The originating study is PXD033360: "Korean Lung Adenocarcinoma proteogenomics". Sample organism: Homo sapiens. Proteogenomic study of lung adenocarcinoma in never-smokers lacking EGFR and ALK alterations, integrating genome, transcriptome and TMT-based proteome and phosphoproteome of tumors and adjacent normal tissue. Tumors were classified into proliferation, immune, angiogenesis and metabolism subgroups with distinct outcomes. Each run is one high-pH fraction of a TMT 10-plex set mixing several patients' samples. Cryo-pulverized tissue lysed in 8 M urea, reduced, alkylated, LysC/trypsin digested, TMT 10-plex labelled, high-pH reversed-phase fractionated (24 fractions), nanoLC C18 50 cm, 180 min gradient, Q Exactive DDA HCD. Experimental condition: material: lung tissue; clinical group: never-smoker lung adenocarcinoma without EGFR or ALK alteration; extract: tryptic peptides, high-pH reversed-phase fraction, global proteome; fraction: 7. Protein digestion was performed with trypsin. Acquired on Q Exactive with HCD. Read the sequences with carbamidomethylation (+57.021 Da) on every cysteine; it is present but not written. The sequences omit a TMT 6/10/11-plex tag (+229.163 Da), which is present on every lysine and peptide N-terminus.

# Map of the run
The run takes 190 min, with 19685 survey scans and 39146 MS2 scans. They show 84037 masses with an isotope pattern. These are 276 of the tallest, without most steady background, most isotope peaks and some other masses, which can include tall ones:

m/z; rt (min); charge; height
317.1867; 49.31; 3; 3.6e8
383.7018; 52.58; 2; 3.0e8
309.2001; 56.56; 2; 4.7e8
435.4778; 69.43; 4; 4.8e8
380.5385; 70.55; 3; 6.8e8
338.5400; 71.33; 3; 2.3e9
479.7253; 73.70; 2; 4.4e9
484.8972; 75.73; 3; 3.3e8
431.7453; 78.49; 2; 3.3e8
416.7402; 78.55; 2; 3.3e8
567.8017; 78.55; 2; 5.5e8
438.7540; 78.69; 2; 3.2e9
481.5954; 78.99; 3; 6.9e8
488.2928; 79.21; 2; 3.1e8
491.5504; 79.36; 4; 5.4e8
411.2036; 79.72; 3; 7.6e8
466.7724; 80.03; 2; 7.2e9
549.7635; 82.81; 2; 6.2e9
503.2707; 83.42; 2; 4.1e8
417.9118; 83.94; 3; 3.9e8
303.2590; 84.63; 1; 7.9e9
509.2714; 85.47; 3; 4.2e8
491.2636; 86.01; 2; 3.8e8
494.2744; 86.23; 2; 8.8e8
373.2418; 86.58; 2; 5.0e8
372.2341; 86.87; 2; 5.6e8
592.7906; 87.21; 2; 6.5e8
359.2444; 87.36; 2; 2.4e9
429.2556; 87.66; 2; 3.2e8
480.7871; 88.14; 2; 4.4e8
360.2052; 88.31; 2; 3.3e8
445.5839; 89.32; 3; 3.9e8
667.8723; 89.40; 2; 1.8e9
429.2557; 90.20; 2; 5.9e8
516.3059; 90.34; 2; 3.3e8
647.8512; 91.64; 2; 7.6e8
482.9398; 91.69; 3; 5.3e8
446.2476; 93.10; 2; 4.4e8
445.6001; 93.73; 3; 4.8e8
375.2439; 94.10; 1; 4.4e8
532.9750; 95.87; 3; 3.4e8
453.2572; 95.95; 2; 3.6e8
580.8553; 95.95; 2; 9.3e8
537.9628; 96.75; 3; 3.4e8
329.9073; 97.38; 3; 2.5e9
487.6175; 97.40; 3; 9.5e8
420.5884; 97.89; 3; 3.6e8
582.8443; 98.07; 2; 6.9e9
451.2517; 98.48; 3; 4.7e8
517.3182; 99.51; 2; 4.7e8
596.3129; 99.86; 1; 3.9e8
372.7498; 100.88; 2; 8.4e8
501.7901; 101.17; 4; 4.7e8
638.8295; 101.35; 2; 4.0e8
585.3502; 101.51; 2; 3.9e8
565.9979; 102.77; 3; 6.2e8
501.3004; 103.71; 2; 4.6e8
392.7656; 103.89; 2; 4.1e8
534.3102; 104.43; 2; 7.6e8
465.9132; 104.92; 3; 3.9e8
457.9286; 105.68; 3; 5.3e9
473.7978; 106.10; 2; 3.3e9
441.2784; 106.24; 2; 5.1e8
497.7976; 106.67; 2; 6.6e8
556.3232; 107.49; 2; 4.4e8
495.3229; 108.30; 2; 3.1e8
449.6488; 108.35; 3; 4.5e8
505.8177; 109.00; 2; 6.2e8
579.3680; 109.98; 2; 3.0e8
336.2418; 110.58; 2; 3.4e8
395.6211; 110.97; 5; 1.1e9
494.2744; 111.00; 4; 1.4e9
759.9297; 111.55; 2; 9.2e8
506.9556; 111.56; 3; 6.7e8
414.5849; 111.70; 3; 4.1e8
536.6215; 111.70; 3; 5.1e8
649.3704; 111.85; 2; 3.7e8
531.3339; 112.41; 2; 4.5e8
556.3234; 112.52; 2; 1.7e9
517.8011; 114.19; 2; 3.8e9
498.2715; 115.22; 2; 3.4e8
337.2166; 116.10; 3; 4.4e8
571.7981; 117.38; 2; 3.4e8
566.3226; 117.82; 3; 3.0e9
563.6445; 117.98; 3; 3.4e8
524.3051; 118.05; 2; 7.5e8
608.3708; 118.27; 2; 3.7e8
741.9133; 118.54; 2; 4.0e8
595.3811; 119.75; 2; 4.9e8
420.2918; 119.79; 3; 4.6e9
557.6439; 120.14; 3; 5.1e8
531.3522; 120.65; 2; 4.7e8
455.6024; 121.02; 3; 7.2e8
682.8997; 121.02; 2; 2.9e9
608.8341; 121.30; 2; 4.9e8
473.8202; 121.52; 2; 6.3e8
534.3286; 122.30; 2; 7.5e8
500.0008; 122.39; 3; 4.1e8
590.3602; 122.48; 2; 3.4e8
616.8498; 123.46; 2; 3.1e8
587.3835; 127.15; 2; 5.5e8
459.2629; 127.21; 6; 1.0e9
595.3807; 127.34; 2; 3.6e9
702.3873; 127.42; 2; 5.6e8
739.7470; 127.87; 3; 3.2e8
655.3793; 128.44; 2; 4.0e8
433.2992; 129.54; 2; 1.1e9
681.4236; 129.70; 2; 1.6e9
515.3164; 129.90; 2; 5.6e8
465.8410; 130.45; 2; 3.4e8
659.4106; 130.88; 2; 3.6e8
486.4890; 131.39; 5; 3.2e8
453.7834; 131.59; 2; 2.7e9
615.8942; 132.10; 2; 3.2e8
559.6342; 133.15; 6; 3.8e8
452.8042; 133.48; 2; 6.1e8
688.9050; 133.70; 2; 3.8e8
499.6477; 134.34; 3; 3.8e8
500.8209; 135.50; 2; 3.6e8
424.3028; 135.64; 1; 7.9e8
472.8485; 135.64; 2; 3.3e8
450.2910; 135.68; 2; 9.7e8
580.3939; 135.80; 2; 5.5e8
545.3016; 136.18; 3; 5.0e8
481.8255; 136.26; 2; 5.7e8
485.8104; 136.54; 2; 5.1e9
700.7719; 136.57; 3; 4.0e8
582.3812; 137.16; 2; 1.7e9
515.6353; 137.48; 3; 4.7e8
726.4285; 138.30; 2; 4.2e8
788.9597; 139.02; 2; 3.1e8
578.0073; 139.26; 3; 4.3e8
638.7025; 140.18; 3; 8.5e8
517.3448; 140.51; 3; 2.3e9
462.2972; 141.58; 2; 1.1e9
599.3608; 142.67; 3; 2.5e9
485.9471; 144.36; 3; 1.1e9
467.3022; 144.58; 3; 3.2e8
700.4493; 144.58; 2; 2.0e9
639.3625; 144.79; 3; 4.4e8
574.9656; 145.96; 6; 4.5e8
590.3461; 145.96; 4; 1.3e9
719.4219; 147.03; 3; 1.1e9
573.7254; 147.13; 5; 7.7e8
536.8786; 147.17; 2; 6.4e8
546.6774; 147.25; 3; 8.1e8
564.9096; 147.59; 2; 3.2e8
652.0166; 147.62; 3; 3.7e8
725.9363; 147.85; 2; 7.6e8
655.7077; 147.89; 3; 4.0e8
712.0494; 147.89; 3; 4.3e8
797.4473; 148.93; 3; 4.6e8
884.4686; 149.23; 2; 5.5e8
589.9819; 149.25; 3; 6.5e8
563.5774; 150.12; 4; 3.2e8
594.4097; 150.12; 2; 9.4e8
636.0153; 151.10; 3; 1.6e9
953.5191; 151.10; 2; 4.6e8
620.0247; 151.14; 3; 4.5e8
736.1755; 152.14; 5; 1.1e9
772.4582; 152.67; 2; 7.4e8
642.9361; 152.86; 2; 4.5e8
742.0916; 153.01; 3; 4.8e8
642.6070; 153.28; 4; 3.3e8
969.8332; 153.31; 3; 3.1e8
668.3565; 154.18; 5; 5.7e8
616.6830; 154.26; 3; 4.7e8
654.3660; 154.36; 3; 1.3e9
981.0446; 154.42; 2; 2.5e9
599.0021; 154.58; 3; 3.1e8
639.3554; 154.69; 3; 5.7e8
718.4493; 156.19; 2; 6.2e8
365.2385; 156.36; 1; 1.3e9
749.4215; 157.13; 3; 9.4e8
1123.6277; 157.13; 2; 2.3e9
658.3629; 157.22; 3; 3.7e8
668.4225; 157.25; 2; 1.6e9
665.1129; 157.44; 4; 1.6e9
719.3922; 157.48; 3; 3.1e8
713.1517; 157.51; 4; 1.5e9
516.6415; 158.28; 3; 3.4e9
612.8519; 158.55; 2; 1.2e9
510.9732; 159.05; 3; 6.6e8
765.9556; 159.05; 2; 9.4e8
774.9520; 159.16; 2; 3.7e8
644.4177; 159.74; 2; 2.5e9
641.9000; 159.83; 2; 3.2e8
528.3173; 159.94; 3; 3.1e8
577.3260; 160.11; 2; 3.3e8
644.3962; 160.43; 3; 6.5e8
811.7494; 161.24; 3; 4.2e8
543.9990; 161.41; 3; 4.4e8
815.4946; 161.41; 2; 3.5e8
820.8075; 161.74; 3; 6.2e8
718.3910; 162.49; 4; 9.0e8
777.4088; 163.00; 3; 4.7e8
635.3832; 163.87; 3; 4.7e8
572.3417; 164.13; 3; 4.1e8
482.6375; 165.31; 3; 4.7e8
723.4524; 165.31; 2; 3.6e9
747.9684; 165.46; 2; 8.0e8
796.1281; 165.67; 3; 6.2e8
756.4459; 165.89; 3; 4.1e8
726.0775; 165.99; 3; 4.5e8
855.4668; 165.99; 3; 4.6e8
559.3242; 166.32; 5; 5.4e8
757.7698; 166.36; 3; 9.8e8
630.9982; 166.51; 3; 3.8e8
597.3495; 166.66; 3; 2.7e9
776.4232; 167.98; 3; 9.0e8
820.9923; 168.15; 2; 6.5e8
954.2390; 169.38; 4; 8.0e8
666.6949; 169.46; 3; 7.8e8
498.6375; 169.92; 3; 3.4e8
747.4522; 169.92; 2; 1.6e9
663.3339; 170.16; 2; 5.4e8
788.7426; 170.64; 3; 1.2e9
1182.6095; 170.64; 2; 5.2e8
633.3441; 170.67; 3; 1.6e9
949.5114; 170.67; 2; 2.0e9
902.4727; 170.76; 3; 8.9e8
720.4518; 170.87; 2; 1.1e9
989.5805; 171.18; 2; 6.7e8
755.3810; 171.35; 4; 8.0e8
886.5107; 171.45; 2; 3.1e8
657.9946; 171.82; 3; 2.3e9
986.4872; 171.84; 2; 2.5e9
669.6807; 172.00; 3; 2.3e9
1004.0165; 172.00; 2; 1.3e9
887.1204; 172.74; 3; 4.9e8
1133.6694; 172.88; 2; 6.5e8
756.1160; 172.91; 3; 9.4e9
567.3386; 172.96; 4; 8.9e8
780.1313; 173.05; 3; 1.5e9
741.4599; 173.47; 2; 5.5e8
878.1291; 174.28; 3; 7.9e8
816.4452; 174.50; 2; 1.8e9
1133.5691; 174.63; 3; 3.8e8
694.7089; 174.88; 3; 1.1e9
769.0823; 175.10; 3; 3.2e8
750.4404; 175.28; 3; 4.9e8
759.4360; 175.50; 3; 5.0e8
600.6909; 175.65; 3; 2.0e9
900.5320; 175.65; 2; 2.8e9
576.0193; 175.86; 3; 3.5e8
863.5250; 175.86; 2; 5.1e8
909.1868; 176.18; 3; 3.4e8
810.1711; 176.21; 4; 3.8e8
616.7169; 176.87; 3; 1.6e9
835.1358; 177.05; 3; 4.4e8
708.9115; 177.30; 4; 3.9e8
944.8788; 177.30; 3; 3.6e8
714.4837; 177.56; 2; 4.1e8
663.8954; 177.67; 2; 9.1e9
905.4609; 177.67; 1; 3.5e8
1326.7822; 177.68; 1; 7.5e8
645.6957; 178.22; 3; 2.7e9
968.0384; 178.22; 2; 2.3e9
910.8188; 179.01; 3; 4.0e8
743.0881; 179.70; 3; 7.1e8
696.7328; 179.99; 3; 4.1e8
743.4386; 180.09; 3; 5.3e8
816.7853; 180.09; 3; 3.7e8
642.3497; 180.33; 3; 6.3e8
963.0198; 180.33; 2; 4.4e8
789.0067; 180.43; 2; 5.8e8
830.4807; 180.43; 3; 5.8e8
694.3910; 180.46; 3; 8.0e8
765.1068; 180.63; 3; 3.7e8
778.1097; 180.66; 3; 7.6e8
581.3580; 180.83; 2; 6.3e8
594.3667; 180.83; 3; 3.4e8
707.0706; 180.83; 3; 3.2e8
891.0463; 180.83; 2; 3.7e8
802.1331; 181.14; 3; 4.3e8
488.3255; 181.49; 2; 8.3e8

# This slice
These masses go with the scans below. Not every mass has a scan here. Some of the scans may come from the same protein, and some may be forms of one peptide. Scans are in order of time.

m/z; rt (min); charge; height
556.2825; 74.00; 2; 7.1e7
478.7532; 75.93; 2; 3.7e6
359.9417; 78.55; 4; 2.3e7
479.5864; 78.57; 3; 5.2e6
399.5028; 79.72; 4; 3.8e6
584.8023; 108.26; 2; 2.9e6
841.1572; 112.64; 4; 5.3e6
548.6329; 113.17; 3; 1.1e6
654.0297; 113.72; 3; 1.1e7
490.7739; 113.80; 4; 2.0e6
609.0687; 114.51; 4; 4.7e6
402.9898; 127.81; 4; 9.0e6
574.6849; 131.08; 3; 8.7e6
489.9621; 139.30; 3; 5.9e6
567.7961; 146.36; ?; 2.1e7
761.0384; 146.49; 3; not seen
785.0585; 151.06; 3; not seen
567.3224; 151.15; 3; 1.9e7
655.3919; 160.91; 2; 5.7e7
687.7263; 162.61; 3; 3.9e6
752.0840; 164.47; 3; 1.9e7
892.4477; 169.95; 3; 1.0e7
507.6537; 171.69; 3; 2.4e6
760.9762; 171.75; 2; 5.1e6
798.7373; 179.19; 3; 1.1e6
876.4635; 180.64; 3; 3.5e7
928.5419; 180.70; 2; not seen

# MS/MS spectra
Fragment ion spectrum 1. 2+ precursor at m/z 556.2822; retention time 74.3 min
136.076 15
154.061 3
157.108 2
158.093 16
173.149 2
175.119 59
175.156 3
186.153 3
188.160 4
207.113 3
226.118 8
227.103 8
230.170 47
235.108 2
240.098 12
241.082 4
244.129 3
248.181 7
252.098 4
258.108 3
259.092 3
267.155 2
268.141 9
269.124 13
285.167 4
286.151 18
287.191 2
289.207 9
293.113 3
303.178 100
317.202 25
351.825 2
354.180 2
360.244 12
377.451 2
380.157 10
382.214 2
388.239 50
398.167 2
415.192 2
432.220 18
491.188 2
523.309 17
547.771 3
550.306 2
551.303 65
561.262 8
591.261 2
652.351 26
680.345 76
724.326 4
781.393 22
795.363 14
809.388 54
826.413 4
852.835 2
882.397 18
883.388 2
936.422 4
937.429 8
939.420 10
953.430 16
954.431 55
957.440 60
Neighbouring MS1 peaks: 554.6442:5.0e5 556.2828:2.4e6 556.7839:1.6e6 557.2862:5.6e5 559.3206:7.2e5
Peptide call: SAYEEQR [high, 99%]
Ions assigned: imm. Y 136.076, y1-H2O 157.108, y1-NH3 158.093, y1 175.119, internal-AY-CO 207.113, whole tag 230.170, internal-AY 235.108, internal-EQ-H2O 240.098, internal-EE-H2O 241.082, internal-EQ 258.108, internal-EE 259.092, y2-H2O 285.167, y2-NH3 286.151, a1 289.207, internal-YE 293.113, y2 303.178, b1 317.202, a2 360.244, b2 388.239, y3-NH3 415.192, y3 432.220, a3 523.309, p-NH3²⁺ 547.771, b3 551.303, y4 561.262, a4 652.351, b4 680.345, y5 724.326, a5 781.393, y6 795.363, b5 809.388

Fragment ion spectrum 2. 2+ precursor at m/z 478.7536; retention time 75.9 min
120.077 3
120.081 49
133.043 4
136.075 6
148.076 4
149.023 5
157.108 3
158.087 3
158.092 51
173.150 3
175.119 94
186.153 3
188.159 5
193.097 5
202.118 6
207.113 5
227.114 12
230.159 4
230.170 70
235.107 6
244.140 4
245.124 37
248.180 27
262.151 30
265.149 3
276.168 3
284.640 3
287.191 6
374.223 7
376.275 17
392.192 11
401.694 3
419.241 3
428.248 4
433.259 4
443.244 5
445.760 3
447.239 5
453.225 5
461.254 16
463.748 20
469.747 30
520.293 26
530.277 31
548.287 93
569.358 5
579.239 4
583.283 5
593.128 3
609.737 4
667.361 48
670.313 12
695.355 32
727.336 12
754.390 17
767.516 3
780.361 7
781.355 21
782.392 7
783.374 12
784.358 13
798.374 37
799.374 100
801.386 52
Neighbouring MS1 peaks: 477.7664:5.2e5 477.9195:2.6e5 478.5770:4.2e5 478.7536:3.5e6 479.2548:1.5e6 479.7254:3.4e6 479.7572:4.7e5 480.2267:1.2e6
Peptide call: SGSSFSR [medium, 70%]; else GSSSFSR [very low, 15%]
The peaks leave doubt about the order of one residue pair.
Ions assigned (best match): imm. F 120.081, y1-H2O 157.108, y1-NH3 158.092, y1 175.119, internal-SF-CO 207.113, whole tag 230.170, internal-SF 235.107, y2-H2O 244.140, y2-NH3 245.124, y2 262.151, b2 374.223, y3-NH3 392.192, a3 433.259, b3-H2O 443.244, b3 461.254, p-H2O²⁺ 469.747, a4 520.293, b4-H2O 530.277, b4 548.287, y5 583.283, a5 667.361, b5 695.355, a6 754.390, b6 782.392

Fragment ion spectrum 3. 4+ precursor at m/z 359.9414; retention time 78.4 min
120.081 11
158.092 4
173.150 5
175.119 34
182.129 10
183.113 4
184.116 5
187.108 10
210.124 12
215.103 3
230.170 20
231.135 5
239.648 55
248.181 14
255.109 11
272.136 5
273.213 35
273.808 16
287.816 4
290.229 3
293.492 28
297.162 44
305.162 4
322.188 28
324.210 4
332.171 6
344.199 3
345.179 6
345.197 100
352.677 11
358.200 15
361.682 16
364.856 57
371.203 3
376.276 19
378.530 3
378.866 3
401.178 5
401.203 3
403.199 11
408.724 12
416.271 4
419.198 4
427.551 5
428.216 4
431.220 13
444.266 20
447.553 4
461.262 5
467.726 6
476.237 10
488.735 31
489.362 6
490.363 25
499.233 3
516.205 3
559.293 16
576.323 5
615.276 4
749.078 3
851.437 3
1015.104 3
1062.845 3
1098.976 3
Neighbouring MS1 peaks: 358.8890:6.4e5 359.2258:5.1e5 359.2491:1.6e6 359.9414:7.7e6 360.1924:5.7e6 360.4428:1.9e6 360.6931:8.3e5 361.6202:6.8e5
Peptide call: DVDREDRFR [high, 99%]
Ions assigned: imm. F 120.081, y1-NH3 158.092, y1 175.119, internal-VD-CO 187.108, internal-VD 215.103, whole tag 230.170, y3-NH3²⁺ 231.135, y3²⁺ 239.648, internal-DR 272.136, y6³⁺ 293.492, y4²⁺ 297.162, y2-NH3 305.162, y2 322.188, b1 345.197, y5-H2O²⁺ 352.677, b4²⁺ 358.200, y5²⁺ 361.682, y8³⁺ 364.856, internal-VDR 371.203, internal-DRE 401.178, a2 416.271, y6-NH3²⁺ 431.220, b2 444.266, y3-NH3 461.262, y7-NH3²⁺ 488.735, internal-DRED 516.205, b3 559.293

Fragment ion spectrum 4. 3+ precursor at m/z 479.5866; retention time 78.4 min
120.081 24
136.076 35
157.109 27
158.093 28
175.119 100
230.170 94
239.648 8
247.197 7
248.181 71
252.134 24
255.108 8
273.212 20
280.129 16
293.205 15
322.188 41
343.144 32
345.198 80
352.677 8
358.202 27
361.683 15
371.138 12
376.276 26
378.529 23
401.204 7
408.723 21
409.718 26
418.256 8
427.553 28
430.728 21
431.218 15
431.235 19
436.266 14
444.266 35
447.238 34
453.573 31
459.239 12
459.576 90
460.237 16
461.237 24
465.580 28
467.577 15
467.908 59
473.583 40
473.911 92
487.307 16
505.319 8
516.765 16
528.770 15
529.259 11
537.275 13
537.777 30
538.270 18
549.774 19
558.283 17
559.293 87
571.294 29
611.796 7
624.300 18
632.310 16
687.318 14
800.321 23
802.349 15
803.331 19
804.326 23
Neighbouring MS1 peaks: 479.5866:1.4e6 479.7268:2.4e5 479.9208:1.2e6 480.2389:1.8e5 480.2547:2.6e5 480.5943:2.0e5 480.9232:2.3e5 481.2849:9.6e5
Same neutral mass as scan 3, in a different charge state and at about the same time. The peaks in common include that scan's b1, b2, b3, b4²⁺, y1, y2, y3²⁺ and y5²⁺.
Peptide call: DVDREDRFR [high, 99%]
Ions assigned: imm. F 120.081, y1-H2O 157.109, y1-NH3 158.093, y1 175.119, whole tag 230.170, y3²⁺ 239.648, y2 322.188, b1 345.198, y5-H2O²⁺ 352.677, b4²⁺ 358.202, y5²⁺ 361.683, y6-H2O²⁺ 430.728, y6-NH3²⁺ 431.218, b2 444.266, p-H2O³⁺ 473.583, p-NH3³⁺ 473.911, y8-H2O²⁺ 537.777, y8-NH3²⁺ 538.270, b7-NH3²⁺ 549.774, b7²⁺ 558.283, b3 559.293

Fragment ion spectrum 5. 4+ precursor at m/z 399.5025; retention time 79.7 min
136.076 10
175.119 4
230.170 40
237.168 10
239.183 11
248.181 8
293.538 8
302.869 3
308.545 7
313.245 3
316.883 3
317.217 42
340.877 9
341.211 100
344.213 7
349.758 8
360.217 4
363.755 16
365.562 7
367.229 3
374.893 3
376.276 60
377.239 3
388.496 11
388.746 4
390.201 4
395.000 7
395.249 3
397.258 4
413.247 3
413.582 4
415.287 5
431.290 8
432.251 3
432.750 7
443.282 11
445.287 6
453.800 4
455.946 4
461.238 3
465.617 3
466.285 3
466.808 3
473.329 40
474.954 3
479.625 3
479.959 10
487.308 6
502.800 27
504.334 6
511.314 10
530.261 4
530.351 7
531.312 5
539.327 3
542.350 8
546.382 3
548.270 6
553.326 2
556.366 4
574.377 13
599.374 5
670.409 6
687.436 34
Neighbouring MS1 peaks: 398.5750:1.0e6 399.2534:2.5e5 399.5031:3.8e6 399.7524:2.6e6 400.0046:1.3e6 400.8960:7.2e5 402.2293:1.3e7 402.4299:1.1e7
Peptide call: RKYDTPK [medium, 80%]
Ions assigned: imm. Y 136.076, whole tag 230.170, y2²⁺ 237.168, b3³⁺ 302.869, b4³⁺ 341.211, b2-NH3²⁺ 363.755, b5³⁺ 374.893, y1 376.276, p-H2O⁴⁺ 395.000, p-NH3⁴⁺ 395.249, b3-NH3²⁺ 445.287, b3²⁺ 453.800, y2 473.329, b4-NH3²⁺ 502.800, b4²⁺ 511.314, b5-NH3²⁺ 553.326, y3-H2O 556.366, y3 574.377

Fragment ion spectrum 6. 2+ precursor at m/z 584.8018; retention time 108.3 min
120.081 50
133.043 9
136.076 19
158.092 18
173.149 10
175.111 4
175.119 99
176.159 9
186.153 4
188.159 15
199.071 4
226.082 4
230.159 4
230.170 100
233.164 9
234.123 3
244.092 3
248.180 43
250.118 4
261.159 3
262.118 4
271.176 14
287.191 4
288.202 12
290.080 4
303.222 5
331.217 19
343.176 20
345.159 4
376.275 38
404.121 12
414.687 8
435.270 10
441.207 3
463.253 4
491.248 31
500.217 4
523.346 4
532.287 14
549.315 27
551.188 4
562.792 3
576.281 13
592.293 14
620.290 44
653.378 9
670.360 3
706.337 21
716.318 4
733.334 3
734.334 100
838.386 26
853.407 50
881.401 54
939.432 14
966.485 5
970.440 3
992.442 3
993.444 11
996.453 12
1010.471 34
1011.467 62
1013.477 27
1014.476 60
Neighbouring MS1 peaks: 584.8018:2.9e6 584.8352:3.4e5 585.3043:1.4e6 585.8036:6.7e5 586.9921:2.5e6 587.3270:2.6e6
Peptide call: TCENFIR [high, 99%]
Ions assigned: imm. F 120.081, imm. C(cam) 133.043, y1-NH3 158.092, y1 175.119, internal-EN-H2O 226.082, whole tag 230.170, internal-FI-CO 233.164, internal-NF-CO 234.123, internal-EN 244.092, internal-FI 261.159, internal-NF 262.118, y2-NH3 271.176, y2 288.202, internal-CE 290.080, a1 303.222, b1 331.217, internal-CEN 404.121, y3 435.270, a2 463.253, b2 491.248, y4-NH3 532.287, y4 549.315, internal-CENF 551.188, a3 592.293, b3 620.290, a4 706.337, b4-H2O 716.318, b4 734.334, y6 838.386, a5 853.407, b5 881.401

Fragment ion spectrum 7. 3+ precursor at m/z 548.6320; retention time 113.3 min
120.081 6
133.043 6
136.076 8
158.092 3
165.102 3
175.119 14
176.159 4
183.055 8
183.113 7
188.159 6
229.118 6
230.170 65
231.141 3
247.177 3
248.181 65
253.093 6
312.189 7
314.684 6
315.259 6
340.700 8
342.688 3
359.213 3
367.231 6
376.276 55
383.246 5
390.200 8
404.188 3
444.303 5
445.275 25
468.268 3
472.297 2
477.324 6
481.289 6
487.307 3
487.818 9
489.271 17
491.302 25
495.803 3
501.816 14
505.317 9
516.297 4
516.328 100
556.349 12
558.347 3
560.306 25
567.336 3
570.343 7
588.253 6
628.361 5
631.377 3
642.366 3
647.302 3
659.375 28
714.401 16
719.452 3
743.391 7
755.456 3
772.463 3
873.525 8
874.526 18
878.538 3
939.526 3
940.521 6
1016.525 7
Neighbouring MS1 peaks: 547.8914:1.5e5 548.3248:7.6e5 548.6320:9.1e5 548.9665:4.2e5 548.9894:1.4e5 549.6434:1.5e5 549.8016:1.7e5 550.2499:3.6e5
Peptide call: CVAVLEDHDK [high, 99%]
Ions assigned: imm. C(cam) 133.043, whole tag 230.170, y3²⁺ 314.684, y1 376.276, b1 390.200, b2 489.271, y2 491.302, b3 560.306, y3 628.361, a4 631.377, b4 659.375, y4 743.391, b5 772.463, b7 1016.525

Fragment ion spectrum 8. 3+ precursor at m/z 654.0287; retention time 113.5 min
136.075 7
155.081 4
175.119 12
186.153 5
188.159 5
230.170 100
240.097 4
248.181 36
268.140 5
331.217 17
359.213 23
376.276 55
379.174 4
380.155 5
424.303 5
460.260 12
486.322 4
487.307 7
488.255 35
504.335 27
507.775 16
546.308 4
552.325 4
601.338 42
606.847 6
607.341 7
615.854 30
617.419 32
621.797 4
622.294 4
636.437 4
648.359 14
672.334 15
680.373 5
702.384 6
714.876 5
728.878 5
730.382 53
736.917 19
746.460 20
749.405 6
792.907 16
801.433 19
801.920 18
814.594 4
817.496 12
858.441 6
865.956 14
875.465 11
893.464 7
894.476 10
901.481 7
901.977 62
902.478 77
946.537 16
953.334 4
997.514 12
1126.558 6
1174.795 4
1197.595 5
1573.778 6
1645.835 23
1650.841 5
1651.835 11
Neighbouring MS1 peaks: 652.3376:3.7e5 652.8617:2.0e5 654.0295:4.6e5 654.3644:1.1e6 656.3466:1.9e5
Peptide call: EELEQREAELQK [high, 99%]
Ions assigned: whole tag 230.170, a1 331.217, b1 359.213, y1 376.276, a2 460.260, y2-H2O 486.322, y2-NH3 487.307, b2 488.255, y2 504.335, b6²⁺ 507.775, b3 601.338, y8-H2O²⁺ 606.847, y8-NH3²⁺ 607.341, y8²⁺ 615.854, y3 617.419, p-NH3³⁺ 648.359, b9²⁺ 672.334, y9²⁺ 680.373, a4 702.384, b10²⁺ 728.878, b4 730.382, y10²⁺ 736.917, y4 746.460, b11²⁺ 792.907, y11²⁺ 801.433, y5 817.496, b5 858.441, y6 946.537, b6-NH3 997.514, b7-NH3 1126.558, b8-NH3 1197.595

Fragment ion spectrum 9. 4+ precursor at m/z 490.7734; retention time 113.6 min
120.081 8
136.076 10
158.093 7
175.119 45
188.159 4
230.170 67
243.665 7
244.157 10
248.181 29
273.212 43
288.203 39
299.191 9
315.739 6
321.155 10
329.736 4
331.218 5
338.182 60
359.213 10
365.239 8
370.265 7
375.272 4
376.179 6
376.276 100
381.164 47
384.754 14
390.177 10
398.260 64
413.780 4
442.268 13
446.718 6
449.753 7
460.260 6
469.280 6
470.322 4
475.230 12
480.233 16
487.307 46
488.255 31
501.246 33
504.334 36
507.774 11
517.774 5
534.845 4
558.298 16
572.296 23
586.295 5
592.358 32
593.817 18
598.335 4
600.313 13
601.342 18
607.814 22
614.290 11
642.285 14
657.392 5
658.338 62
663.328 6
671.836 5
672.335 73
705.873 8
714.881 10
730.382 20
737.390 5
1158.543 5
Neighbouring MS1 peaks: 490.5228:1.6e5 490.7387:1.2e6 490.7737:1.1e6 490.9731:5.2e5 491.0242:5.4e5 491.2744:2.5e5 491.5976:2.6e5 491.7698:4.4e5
Same neutral mass as scan 8, at another charge and at about the same time. Recurring here: scan 8's b1, b2, b3, b4, b6²⁺, b9²⁺, y1 and y2.
Peptide call: EELEQREAELQK [high, 99%]
Ions assigned: whole tag 230.170, y2-NH3²⁺ 244.157, a1 331.218, b1 359.213, y1 376.276, a2 460.260, y2-NH3 487.307, b2 488.255, y2 504.334, b6²⁺ 507.774, b7²⁺ 572.296, b3 601.342, b8²⁺ 607.814, b9-H2O²⁺ 663.328, b9²⁺ 672.335, b4 730.382

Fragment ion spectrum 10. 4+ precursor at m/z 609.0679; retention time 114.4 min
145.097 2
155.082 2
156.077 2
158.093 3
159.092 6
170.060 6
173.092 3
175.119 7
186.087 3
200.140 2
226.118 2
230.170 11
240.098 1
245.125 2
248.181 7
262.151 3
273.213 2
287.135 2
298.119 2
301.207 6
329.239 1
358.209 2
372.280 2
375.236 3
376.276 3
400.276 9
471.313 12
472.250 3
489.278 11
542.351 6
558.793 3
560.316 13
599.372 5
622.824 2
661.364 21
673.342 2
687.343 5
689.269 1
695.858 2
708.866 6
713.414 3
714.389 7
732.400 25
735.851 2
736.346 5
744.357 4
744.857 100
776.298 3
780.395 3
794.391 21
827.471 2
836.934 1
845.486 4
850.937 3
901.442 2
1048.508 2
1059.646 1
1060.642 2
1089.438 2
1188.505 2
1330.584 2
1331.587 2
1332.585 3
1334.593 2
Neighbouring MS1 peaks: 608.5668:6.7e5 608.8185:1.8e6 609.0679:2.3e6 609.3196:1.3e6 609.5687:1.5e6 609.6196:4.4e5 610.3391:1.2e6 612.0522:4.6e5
Peptide call: AVAAGNSCRQEDVIATANLSR at M+1 [high, 99%]
Ions assigned: internal-AT-CO 145.097, internal-AT-H2O 155.082, y1-NH3 158.093, internal-AT 173.092, y1 175.119, internal-AN 186.087, whole tag 230.170, y2-NH3 245.125, y2 262.151, a1 273.213, internal-TAN 287.135, b1 301.207, y3-NH3 358.209, a2 372.280, y3 375.236, b2 400.276, b3 471.313, y4-NH3 472.250, y4 489.278, b4 542.351, b9²⁺ 558.793, y5 560.316, b5 599.372, b10²⁺ 622.824, y6 661.364, b11²⁺ 687.343, b6 713.414, y7-H2O 714.389, y7 732.400, b12-H2O²⁺ 735.851, b12-NH3²⁺ 736.346, b12²⁺ 744.857, b13²⁺ 794.391, y8-H2O 827.471, y8 845.486, b14²⁺ 850.937

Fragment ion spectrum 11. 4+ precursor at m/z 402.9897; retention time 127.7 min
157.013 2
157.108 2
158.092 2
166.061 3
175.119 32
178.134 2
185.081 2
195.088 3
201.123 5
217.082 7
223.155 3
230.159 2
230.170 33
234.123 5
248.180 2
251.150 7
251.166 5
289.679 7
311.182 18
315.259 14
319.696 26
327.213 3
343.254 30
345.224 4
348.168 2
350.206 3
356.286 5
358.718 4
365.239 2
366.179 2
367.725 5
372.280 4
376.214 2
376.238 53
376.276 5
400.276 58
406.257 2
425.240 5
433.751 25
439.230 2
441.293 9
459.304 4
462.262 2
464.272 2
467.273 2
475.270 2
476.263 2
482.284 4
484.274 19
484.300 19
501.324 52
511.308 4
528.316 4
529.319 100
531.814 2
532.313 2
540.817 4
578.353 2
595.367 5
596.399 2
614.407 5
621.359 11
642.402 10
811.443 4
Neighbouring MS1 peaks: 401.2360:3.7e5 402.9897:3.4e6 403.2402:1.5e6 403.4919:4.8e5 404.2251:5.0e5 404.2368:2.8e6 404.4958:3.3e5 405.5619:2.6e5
Peptide call: LGELTDLHGLRR [high, 99%]
Ions assigned: y1-H2O 157.108, y1-NH3 158.092, y1 175.119, internal-HG 195.088, internal-TD 217.082, internal-LH-CO 223.155, whole tag 230.170, internal-LH 251.150, y4²⁺ 251.166, y5-NH3²⁺ 311.182, a1 315.259, y5²⁺ 319.696, internal-GLR 327.213, b1 343.254, internal-DLH 366.179, y6-NH3²⁺ 367.725, a2 372.280, y6²⁺ 376.238, b2 400.276, y7-NH3²⁺ 425.240, y7²⁺ 433.751, internal-HGLR 464.272, y8-H2O²⁺ 475.270, y8²⁺ 484.274, y4-NH3 484.300, y4 501.324, b3-H2O 511.308, b3 529.319, y9-H2O²⁺ 531.814, y9-H2O²⁺ iso1 532.313, y9²⁺ 540.817, a4 614.407, y5-NH3 621.359, b4 642.402

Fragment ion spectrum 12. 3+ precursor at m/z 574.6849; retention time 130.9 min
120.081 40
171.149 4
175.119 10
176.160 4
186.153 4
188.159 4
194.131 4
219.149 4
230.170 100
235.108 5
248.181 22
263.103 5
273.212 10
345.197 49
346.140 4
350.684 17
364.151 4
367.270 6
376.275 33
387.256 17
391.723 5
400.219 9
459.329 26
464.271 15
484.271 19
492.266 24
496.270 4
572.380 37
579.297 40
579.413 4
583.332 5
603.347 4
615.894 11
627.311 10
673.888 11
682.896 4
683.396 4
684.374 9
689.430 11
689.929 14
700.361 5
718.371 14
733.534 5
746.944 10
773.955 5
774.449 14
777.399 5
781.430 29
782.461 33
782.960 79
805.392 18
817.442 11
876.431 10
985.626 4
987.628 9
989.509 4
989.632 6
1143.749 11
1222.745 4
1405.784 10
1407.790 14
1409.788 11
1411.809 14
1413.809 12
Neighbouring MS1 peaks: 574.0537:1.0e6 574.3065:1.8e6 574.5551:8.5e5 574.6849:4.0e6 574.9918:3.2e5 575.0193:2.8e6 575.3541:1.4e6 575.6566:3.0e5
Peptide call: DFSPEALKK [high, 99%]
Ions assigned: imm. F 120.081, whole tag 230.170, b1 345.197, y2²⁺ 367.270, y1 376.275, y4²⁺ 459.329, a2 464.271, b2 492.266, y6²⁺ 572.380, b3 579.297, y7²⁺ 615.894, b8²⁺ 673.888, y8²⁺ 689.430, y8²⁺ iso1 689.929, y2 733.534, a5 777.399, b5 805.392, b6 876.431, b7 989.509, y6 1143.749

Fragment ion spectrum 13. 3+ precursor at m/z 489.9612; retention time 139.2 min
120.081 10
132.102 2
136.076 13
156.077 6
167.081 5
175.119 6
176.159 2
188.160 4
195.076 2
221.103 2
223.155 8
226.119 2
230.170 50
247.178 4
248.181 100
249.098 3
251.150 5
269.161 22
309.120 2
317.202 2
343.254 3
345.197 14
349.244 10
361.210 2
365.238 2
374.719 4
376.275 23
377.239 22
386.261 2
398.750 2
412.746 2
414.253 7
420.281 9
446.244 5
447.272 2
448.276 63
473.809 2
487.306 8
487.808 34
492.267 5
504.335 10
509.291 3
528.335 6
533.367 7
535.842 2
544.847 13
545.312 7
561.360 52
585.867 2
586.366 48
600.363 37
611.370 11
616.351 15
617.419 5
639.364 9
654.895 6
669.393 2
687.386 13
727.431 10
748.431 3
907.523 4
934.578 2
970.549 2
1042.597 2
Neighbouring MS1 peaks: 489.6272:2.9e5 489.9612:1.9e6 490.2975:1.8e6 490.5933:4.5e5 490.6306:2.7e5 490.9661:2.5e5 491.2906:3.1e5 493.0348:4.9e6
Peptide call: SEVAAYLQK at M+1 [fairly high, 90%]
Ions assigned: imm. Y 136.076, whole tag 230.170, b1 317.202, y1 376.275, b2 446.244, y2-NH3 487.306, y2 504.335, b3 545.312, b4 616.351, y3 617.419, b5 687.386

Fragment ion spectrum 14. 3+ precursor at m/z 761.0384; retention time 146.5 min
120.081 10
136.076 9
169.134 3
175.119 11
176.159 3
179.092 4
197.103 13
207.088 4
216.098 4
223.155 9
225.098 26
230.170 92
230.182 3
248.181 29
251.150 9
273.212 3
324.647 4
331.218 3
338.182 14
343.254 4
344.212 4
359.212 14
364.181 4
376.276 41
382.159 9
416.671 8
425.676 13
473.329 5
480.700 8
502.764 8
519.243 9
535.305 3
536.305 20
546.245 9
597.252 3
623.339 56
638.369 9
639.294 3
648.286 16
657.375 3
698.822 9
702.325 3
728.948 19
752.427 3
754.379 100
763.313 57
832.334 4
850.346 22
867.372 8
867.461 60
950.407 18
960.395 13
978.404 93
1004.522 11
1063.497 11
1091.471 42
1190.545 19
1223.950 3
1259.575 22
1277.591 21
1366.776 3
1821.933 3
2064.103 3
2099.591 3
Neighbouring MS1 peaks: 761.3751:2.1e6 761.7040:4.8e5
Peptide call: ECEDSQLVSHLMSCK [high, 99%]
Ions assigned: internal-SH-CO 197.103, internal-SH-H2O 207.088, internal-SQ 216.098, internal-HL-CO 223.155, internal-SH 225.098, whole tag 230.170, internal-HL 251.150, a1 331.218, internal-SHL 338.182, b1 359.212, y1 376.276, y6²⁺ 502.764, b2 519.243, y2 536.305, y3 623.339, b3 648.286, b10-H2O²⁺ 698.822, y4 754.379, b4 763.313, b5-H2O 832.334, b5 850.346, y5 867.461, a6 950.407, b6-H2O 960.395, b6 978.404, y6 1004.522, b9-H2O 1259.575, b9 1277.591

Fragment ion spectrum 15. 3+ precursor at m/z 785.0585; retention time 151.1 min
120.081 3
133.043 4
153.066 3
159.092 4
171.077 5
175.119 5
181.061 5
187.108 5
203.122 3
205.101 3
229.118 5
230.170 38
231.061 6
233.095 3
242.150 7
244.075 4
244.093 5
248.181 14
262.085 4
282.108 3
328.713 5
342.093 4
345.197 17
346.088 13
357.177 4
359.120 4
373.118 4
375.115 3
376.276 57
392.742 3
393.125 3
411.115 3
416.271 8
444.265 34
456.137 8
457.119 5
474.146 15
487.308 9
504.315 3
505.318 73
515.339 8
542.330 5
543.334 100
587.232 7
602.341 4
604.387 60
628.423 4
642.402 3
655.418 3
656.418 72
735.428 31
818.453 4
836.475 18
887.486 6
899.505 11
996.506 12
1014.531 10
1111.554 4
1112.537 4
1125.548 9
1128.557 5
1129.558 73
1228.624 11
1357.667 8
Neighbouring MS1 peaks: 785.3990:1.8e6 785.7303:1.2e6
Peptide call: DVVIQDDDVECTMVEK [high, 99%]
Ions assigned: imm. C(cam) 133.043, internal-TM-CO 205.101, internal-VE 229.118, whole tag 230.170, internal-DD 231.061, internal-TM 233.095, internal-IQ 242.150, internal-CT-H2O 244.075, internal-QD 244.093, internal-CT 262.085, b1 345.197, internal-DDD 346.088, internal-IQD 357.177, internal-QDD 359.120, internal-CTM-H2O 375.115, y1 376.276, internal-CTM 393.125, a2 416.271, b2 444.265, internal-QDDD 474.146, y2-H2O 487.308, y2 505.318, a3 515.339, b3 543.334, y3 604.387, a4 628.423, b4 656.418, y4 735.428, y5 836.475, b6 899.505, y6 996.506, b7 1014.531, b8-H2O 1111.554, b8-NH3 1112.537, y7 1125.548, b8 1129.558, b9 1228.624, b10 1357.667

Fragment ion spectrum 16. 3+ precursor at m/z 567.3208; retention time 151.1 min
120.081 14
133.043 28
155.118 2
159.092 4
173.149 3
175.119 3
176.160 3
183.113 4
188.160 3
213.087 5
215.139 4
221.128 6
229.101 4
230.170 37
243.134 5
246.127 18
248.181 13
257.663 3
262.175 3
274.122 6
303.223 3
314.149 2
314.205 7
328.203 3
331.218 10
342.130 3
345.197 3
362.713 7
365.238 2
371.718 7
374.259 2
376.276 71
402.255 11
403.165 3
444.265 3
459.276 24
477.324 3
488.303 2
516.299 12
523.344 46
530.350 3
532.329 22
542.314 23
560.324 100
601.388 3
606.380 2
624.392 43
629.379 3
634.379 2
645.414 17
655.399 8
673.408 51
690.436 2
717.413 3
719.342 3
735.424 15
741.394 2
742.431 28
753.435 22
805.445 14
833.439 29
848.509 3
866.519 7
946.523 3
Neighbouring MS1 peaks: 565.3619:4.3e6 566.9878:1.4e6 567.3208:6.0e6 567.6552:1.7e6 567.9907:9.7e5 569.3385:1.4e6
Peptide call: no confident match

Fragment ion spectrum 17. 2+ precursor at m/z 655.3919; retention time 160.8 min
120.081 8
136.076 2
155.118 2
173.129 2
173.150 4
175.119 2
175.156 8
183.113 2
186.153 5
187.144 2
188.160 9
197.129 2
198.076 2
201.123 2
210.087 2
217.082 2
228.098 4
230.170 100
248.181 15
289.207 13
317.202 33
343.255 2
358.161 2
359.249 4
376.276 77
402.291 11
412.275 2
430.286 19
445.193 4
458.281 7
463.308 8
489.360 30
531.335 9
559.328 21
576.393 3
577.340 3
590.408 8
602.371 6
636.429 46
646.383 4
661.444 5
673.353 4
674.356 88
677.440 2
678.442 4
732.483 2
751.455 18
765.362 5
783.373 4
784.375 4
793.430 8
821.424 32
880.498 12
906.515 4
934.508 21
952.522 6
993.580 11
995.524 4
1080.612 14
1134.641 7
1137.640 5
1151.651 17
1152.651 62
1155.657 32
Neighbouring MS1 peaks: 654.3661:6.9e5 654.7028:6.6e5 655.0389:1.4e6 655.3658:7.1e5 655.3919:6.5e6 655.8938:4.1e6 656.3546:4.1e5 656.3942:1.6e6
Peptide call: SLEDFLK [high, 99%]
Ions assigned: imm. F 120.081, whole tag 230.170, a1 289.207, b1 317.202, internal-LED 358.161, y1-NH3 359.249, y1 376.276, a2 402.291, b2-H2O 412.275, b2 430.286, y2 489.360, a3 531.335, b3 559.328, y3 636.429, p-H2O²⁺ 646.383, b4 674.356, y4 751.455, a5 793.430, b5 821.424, y5 880.498, a6 906.515, b6 934.508, y6 993.580

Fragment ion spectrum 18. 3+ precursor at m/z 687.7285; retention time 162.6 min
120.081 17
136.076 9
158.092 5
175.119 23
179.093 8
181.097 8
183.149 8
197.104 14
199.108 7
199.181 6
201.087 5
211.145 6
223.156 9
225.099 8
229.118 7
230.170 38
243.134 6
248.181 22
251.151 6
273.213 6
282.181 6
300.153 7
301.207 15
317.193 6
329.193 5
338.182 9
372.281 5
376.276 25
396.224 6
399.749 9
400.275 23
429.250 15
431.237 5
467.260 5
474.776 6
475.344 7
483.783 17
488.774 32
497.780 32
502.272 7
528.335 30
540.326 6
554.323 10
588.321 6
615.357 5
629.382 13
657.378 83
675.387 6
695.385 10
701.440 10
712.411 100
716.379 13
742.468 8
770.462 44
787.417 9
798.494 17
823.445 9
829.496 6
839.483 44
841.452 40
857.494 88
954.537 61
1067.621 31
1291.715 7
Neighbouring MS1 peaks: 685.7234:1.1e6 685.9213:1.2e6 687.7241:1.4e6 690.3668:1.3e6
Peptide call: AVQEISHLIEPLANAAR [high, 99%]
Ions assigned: y1-NH3 158.092, y1 175.119, internal-PL-CO 183.149, internal-SH-CO 197.104, internal-PL 211.145, internal-HL-CO 223.156, internal-SH 225.099, whole tag 230.170, internal-EI 243.134, internal-HL 251.151, a1 273.213, internal-PLA 282.181, b1 301.207, y3 317.193, internal-ISH 338.182, a2 372.281, internal-PLAN 396.224, b2 400.275, y4 431.237, internal-PLANA 467.260, b7-H2O²⁺ 488.774, b7²⁺ 497.780, y5 502.272, b3 528.335, b8²⁺ 554.323, y6 615.357, a4 629.382, b4 657.378, b10²⁺ 675.387, y7-NH3 695.385, y7 712.411, a5 742.468, b5 770.462, y8-H2O 823.445, a6 829.496, b6-H2O 839.483, y8 841.452, b6 857.494, y9 954.537, y10 1067.621, y12 1291.715

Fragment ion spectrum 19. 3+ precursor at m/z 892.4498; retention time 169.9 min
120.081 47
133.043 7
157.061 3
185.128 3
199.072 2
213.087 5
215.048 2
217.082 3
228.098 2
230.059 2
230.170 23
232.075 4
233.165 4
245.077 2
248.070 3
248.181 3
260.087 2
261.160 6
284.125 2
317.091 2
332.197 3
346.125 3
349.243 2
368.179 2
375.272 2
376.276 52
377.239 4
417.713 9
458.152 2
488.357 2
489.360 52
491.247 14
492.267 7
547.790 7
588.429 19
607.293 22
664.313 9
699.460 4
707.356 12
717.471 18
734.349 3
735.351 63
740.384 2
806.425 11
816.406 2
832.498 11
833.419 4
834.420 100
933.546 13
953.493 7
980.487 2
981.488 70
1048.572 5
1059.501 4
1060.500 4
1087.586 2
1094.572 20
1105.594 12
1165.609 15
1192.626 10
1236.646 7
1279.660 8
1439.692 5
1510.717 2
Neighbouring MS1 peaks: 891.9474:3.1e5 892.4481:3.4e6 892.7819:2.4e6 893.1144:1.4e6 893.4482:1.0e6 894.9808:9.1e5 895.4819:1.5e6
Peptide call: FDDGAVFLAACSSGDTDEVLK [high, 99%]
Ions assigned: imm. F 120.081, imm. C(cam) 133.043, internal-LA 185.128, internal-DT-H2O 199.072, internal-DT 217.082, internal-CS-H2O 230.059, whole tag 230.170, internal-AC 232.075, internal-FL-CO 233.165, internal-DE 245.077, internal-CS 248.070, internal-SGD 260.087, internal-FL 261.160, internal-FLA 332.197, internal-TDE 346.125, a1 349.243, y1 376.276, b1 377.239, y2 489.360, b2 492.267, y3 588.429, b3 607.293, b4 664.313, y4-H2O 699.460, a5 707.356, y4 717.471, b5 735.351, a6 806.425, b6-H2O 816.406, y5 832.498, b6 834.420, y6 933.546, a7 953.493, b7 981.488, y7 1048.572, y8-H2O 1087.586, b8 1094.572, y8 1105.594, b9 1165.609, y9 1192.626, b10 1236.646, y10 1279.660, y11 1439.692, y12 1510.717

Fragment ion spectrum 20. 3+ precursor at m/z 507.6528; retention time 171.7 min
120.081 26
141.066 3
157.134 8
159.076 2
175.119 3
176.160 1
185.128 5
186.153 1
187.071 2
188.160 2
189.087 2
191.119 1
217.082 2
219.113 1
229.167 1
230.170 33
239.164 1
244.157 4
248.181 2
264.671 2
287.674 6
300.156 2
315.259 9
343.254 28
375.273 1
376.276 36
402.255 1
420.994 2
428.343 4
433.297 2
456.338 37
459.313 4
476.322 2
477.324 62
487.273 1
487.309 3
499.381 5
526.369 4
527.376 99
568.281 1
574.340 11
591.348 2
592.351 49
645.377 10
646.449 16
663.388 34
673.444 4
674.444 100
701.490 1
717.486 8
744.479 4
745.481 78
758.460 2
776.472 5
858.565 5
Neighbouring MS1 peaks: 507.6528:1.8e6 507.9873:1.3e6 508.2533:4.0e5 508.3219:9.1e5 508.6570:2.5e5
Peptide call: LLAFALADTK [high, 99%]
Ions assigned: imm. F 120.081, internal-LA-CO 157.134, internal-AD-CO 159.076, internal-LA 185.128, internal-AD 187.071, internal-DT-CO 189.087, internal-AF-CO 191.119, internal-DT 217.082, internal-AF 219.113, whole tag 230.170, y2²⁺ 239.164, y3-H2O²⁺ 287.674, internal-LAD 300.156, a1 315.259, b1 343.254, y1 376.276, a2 428.343, b2 456.338, y2-H2O 459.313, y2 477.324, a3 499.381, b3 527.376, y3-H2O 574.340, y3 592.351, y4-H2O 645.377, a4 646.449, y4 663.388, b4 674.444, a5 717.486, b5 745.481, y5-H2O 758.460, y5 776.472, b6 858.565

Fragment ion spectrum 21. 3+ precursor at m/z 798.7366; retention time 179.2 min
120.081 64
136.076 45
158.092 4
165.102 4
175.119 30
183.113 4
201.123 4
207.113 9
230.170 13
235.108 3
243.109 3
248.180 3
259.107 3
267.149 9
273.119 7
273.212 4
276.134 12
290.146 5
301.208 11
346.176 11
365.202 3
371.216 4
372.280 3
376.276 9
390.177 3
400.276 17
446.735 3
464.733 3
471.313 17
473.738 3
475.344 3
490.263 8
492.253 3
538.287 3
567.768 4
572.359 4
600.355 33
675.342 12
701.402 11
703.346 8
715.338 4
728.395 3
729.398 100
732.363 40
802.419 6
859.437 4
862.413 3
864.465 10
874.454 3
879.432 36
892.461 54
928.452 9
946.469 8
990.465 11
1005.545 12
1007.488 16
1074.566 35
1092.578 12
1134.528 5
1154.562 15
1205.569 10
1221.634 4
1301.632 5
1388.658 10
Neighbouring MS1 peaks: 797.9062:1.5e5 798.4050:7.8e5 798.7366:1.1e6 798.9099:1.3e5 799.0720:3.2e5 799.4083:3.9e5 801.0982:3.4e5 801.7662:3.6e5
Peptide call: AVAEEYLSFFQFGGQSLDR at M+1 [high, 99%]
Ions assigned: imm. F 120.081, imm. Y 136.076, y1-NH3 158.092, y1 175.119, internal-LS-H2O 183.113, internal-LS 201.123, internal-SF-CO 207.113, whole tag 230.170, internal-SF 235.108, internal-GGQ 243.109, y2-NH3 273.119, a1 273.212, internal-FQ 276.134, y2 290.146, b1 301.208, a2 372.280, internal-QFGG 390.177, b2 400.276, b3 471.313, y4 490.263, a4 572.359, b4 600.355, y6 675.342, a5 701.402, y7-NH3 715.338, b5 729.398, y7 732.363, y8-NH3 862.413, a6 864.465, b6-H2O 874.454, y8 879.432, b6 892.461, y9-NH3 990.465, b7 1005.545, y9 1007.488, b8-H2O 1074.566, b8 1092.578, y10 1154.562, b9-H2O 1221.634, y11 1301.632, y12 1388.658

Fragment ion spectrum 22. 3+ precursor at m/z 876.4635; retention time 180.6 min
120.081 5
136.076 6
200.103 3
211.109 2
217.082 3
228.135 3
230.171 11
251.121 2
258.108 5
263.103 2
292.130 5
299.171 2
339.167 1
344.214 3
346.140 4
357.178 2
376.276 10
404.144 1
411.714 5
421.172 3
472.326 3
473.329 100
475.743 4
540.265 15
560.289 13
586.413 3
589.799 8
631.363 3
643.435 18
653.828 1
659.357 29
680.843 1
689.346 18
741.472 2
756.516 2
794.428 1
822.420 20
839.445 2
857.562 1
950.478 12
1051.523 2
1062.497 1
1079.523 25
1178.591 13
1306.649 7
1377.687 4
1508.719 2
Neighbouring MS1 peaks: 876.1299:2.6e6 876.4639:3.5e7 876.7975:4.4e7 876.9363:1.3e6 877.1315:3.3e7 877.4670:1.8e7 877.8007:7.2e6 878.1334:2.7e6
Peptide call: NSEVYQEVQAMFDTLGIPK [high, 99%]
Ions assigned: imm. F 120.081, imm. Y 136.076, internal-QA 200.103, internal-SE 217.082, internal-VQ 228.135, whole tag 230.171, internal-QE 258.108, internal-FD 263.103, internal-YQ 292.130, internal-VQA 299.171, internal-QEV-H2O 339.167, b1 344.214, internal-QEV 357.178, y1 376.276, internal-YQE 421.172, y2 473.329, b3 560.289, y3 586.413, a4 631.363, y4 643.435, b4 659.357, y5 756.516, a5 794.428, b5 822.420, y6 857.562, b6 950.478, a7 1051.523, b7-NH3 1062.497, b7 1079.523, b8 1178.591, b9 1306.649, b10 1377.687, b11 1508.719

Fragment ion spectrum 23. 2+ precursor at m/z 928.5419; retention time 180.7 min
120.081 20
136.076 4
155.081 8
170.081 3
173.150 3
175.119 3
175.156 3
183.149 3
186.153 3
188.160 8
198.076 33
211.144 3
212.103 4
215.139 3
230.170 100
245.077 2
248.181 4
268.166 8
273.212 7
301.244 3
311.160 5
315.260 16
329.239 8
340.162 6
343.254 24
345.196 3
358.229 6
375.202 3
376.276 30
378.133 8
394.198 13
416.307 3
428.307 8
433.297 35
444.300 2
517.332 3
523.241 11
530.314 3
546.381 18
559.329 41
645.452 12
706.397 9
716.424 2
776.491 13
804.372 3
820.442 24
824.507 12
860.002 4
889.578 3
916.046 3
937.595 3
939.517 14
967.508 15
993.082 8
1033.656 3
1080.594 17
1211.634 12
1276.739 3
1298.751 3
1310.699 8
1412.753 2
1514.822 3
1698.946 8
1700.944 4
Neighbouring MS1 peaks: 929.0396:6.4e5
Peptide call: LTDFNFLMVLGK [high, 99%]
Ions assigned: imm. F 120.081, whole tag 230.170, a1 315.260, b1 343.254, internal-NFL 375.202, y1 376.276, a2 416.307, y2 433.297, b2 444.300, y3 546.381, b3 559.329, y4 645.452, b4 706.397, y5 776.491, b5 820.442, y6 889.578, a6 939.517, b6 967.508, b7 1080.594, b8 1211.634, b9 1310.699

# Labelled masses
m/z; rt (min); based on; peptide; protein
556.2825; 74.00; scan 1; SAYEEQR; EIF3A
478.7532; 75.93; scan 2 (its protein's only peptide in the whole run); SGSSFSR (uncertain); PIP5K1A, if the peptide is right (rests on one peptide)
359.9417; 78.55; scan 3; DVDREDRFR; EIF3A
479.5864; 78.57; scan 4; DVDREDRFR; EIF3A
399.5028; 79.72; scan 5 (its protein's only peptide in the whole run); RKYDTPK (uncertain); SSR2, if the peptide is right (rests on one peptide)
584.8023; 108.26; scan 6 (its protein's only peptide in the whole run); TCENFIR; PPIL2 (rests on one peptide)
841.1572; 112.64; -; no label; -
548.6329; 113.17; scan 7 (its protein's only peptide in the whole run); CVAVLEDHDK; MEAK7 (rests on one peptide)
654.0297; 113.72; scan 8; EELEQREAELQK; EIF3A
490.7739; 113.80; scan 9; EELEQREAELQK; EIF3A
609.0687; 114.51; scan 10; AVAAGNSCRQEDVIATANLSR at M+1; TLN1 (or a close relative)
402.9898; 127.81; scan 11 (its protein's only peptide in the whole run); LGELTDLHGLRR; UNC13D (rests on one peptide)
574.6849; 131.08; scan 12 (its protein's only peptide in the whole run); DFSPEALKK; EIF3H (rests on one peptide)
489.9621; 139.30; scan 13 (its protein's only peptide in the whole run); SEVAAYLQK at M+1; PSD4 (rests on one peptide)
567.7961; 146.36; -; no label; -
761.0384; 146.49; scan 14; ECEDSQLVSHLMSCK; DDX60 (or a close relative)
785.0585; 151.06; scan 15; DVVIQDDDVECTMVEK; PRKCA (or a close relative)
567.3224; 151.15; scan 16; no label; -
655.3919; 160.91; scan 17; SLEDFLK; DDX60 (or a close relative)
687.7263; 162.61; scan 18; AVQEISHLIEPLANAAR; TLN1
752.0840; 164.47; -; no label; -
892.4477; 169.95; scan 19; FDDGAVFLAACSSGDTDEVLK; PPP1R12A
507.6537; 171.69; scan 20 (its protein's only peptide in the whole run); LLAFALADTK; ANAPC4 (rests on one peptide)
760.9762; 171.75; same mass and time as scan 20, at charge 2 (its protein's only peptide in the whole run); LLAFALADTK; ANAPC4 (rests on one peptide)
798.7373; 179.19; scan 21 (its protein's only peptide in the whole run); AVAEEYLSFFQFGGQSLDR at M+1; PSD4 (rests on one peptide)
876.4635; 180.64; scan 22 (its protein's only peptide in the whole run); NSEVYQEVQAMFDTLGIPK; FAM98B (rests on one peptide)
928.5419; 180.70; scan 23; LTDFNFLMVLGK; PRKCA (or a close relative)

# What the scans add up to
- Scans 1, 3, 4, 8 and 9: 3 peptides of Eukaryotic translation initiation factor 3 subunit A (EIF3A, Q14152). These scans cover residues 592-603, 712-718 and 1232-1240 of its 1382 residues.
- Scans 10 and 18: 2 peptides of Talin-1 (TLN1, Q9Y490). These scans cover residues 1705-1721 and 2189-2209 of its 2541 residues. 1 of the peptides could also come from a close relative.
- Scans 13 and 21: 2 peptides of PH and SEC7 domain-containing protein 4 (PSD4, Q8NDX1). These scans cover residues 604-612 and 619-637 of its 1056 residues.
- Scans 14 and 17: 2 peptides of Probable ATP-dependent RNA helicase DDX60 (DDX60, Q8IY21). These scans cover residues 622-628 and 1566-1580 of its 1712 residues. Each could also come from a close relative.
- Scans 15 and 23: 2 peptides of Protein kinase C alpha type (PRKCA, P17252). These scans cover residues 336-347 and 373-388 of its 672 residues. Each could also come from a close relative.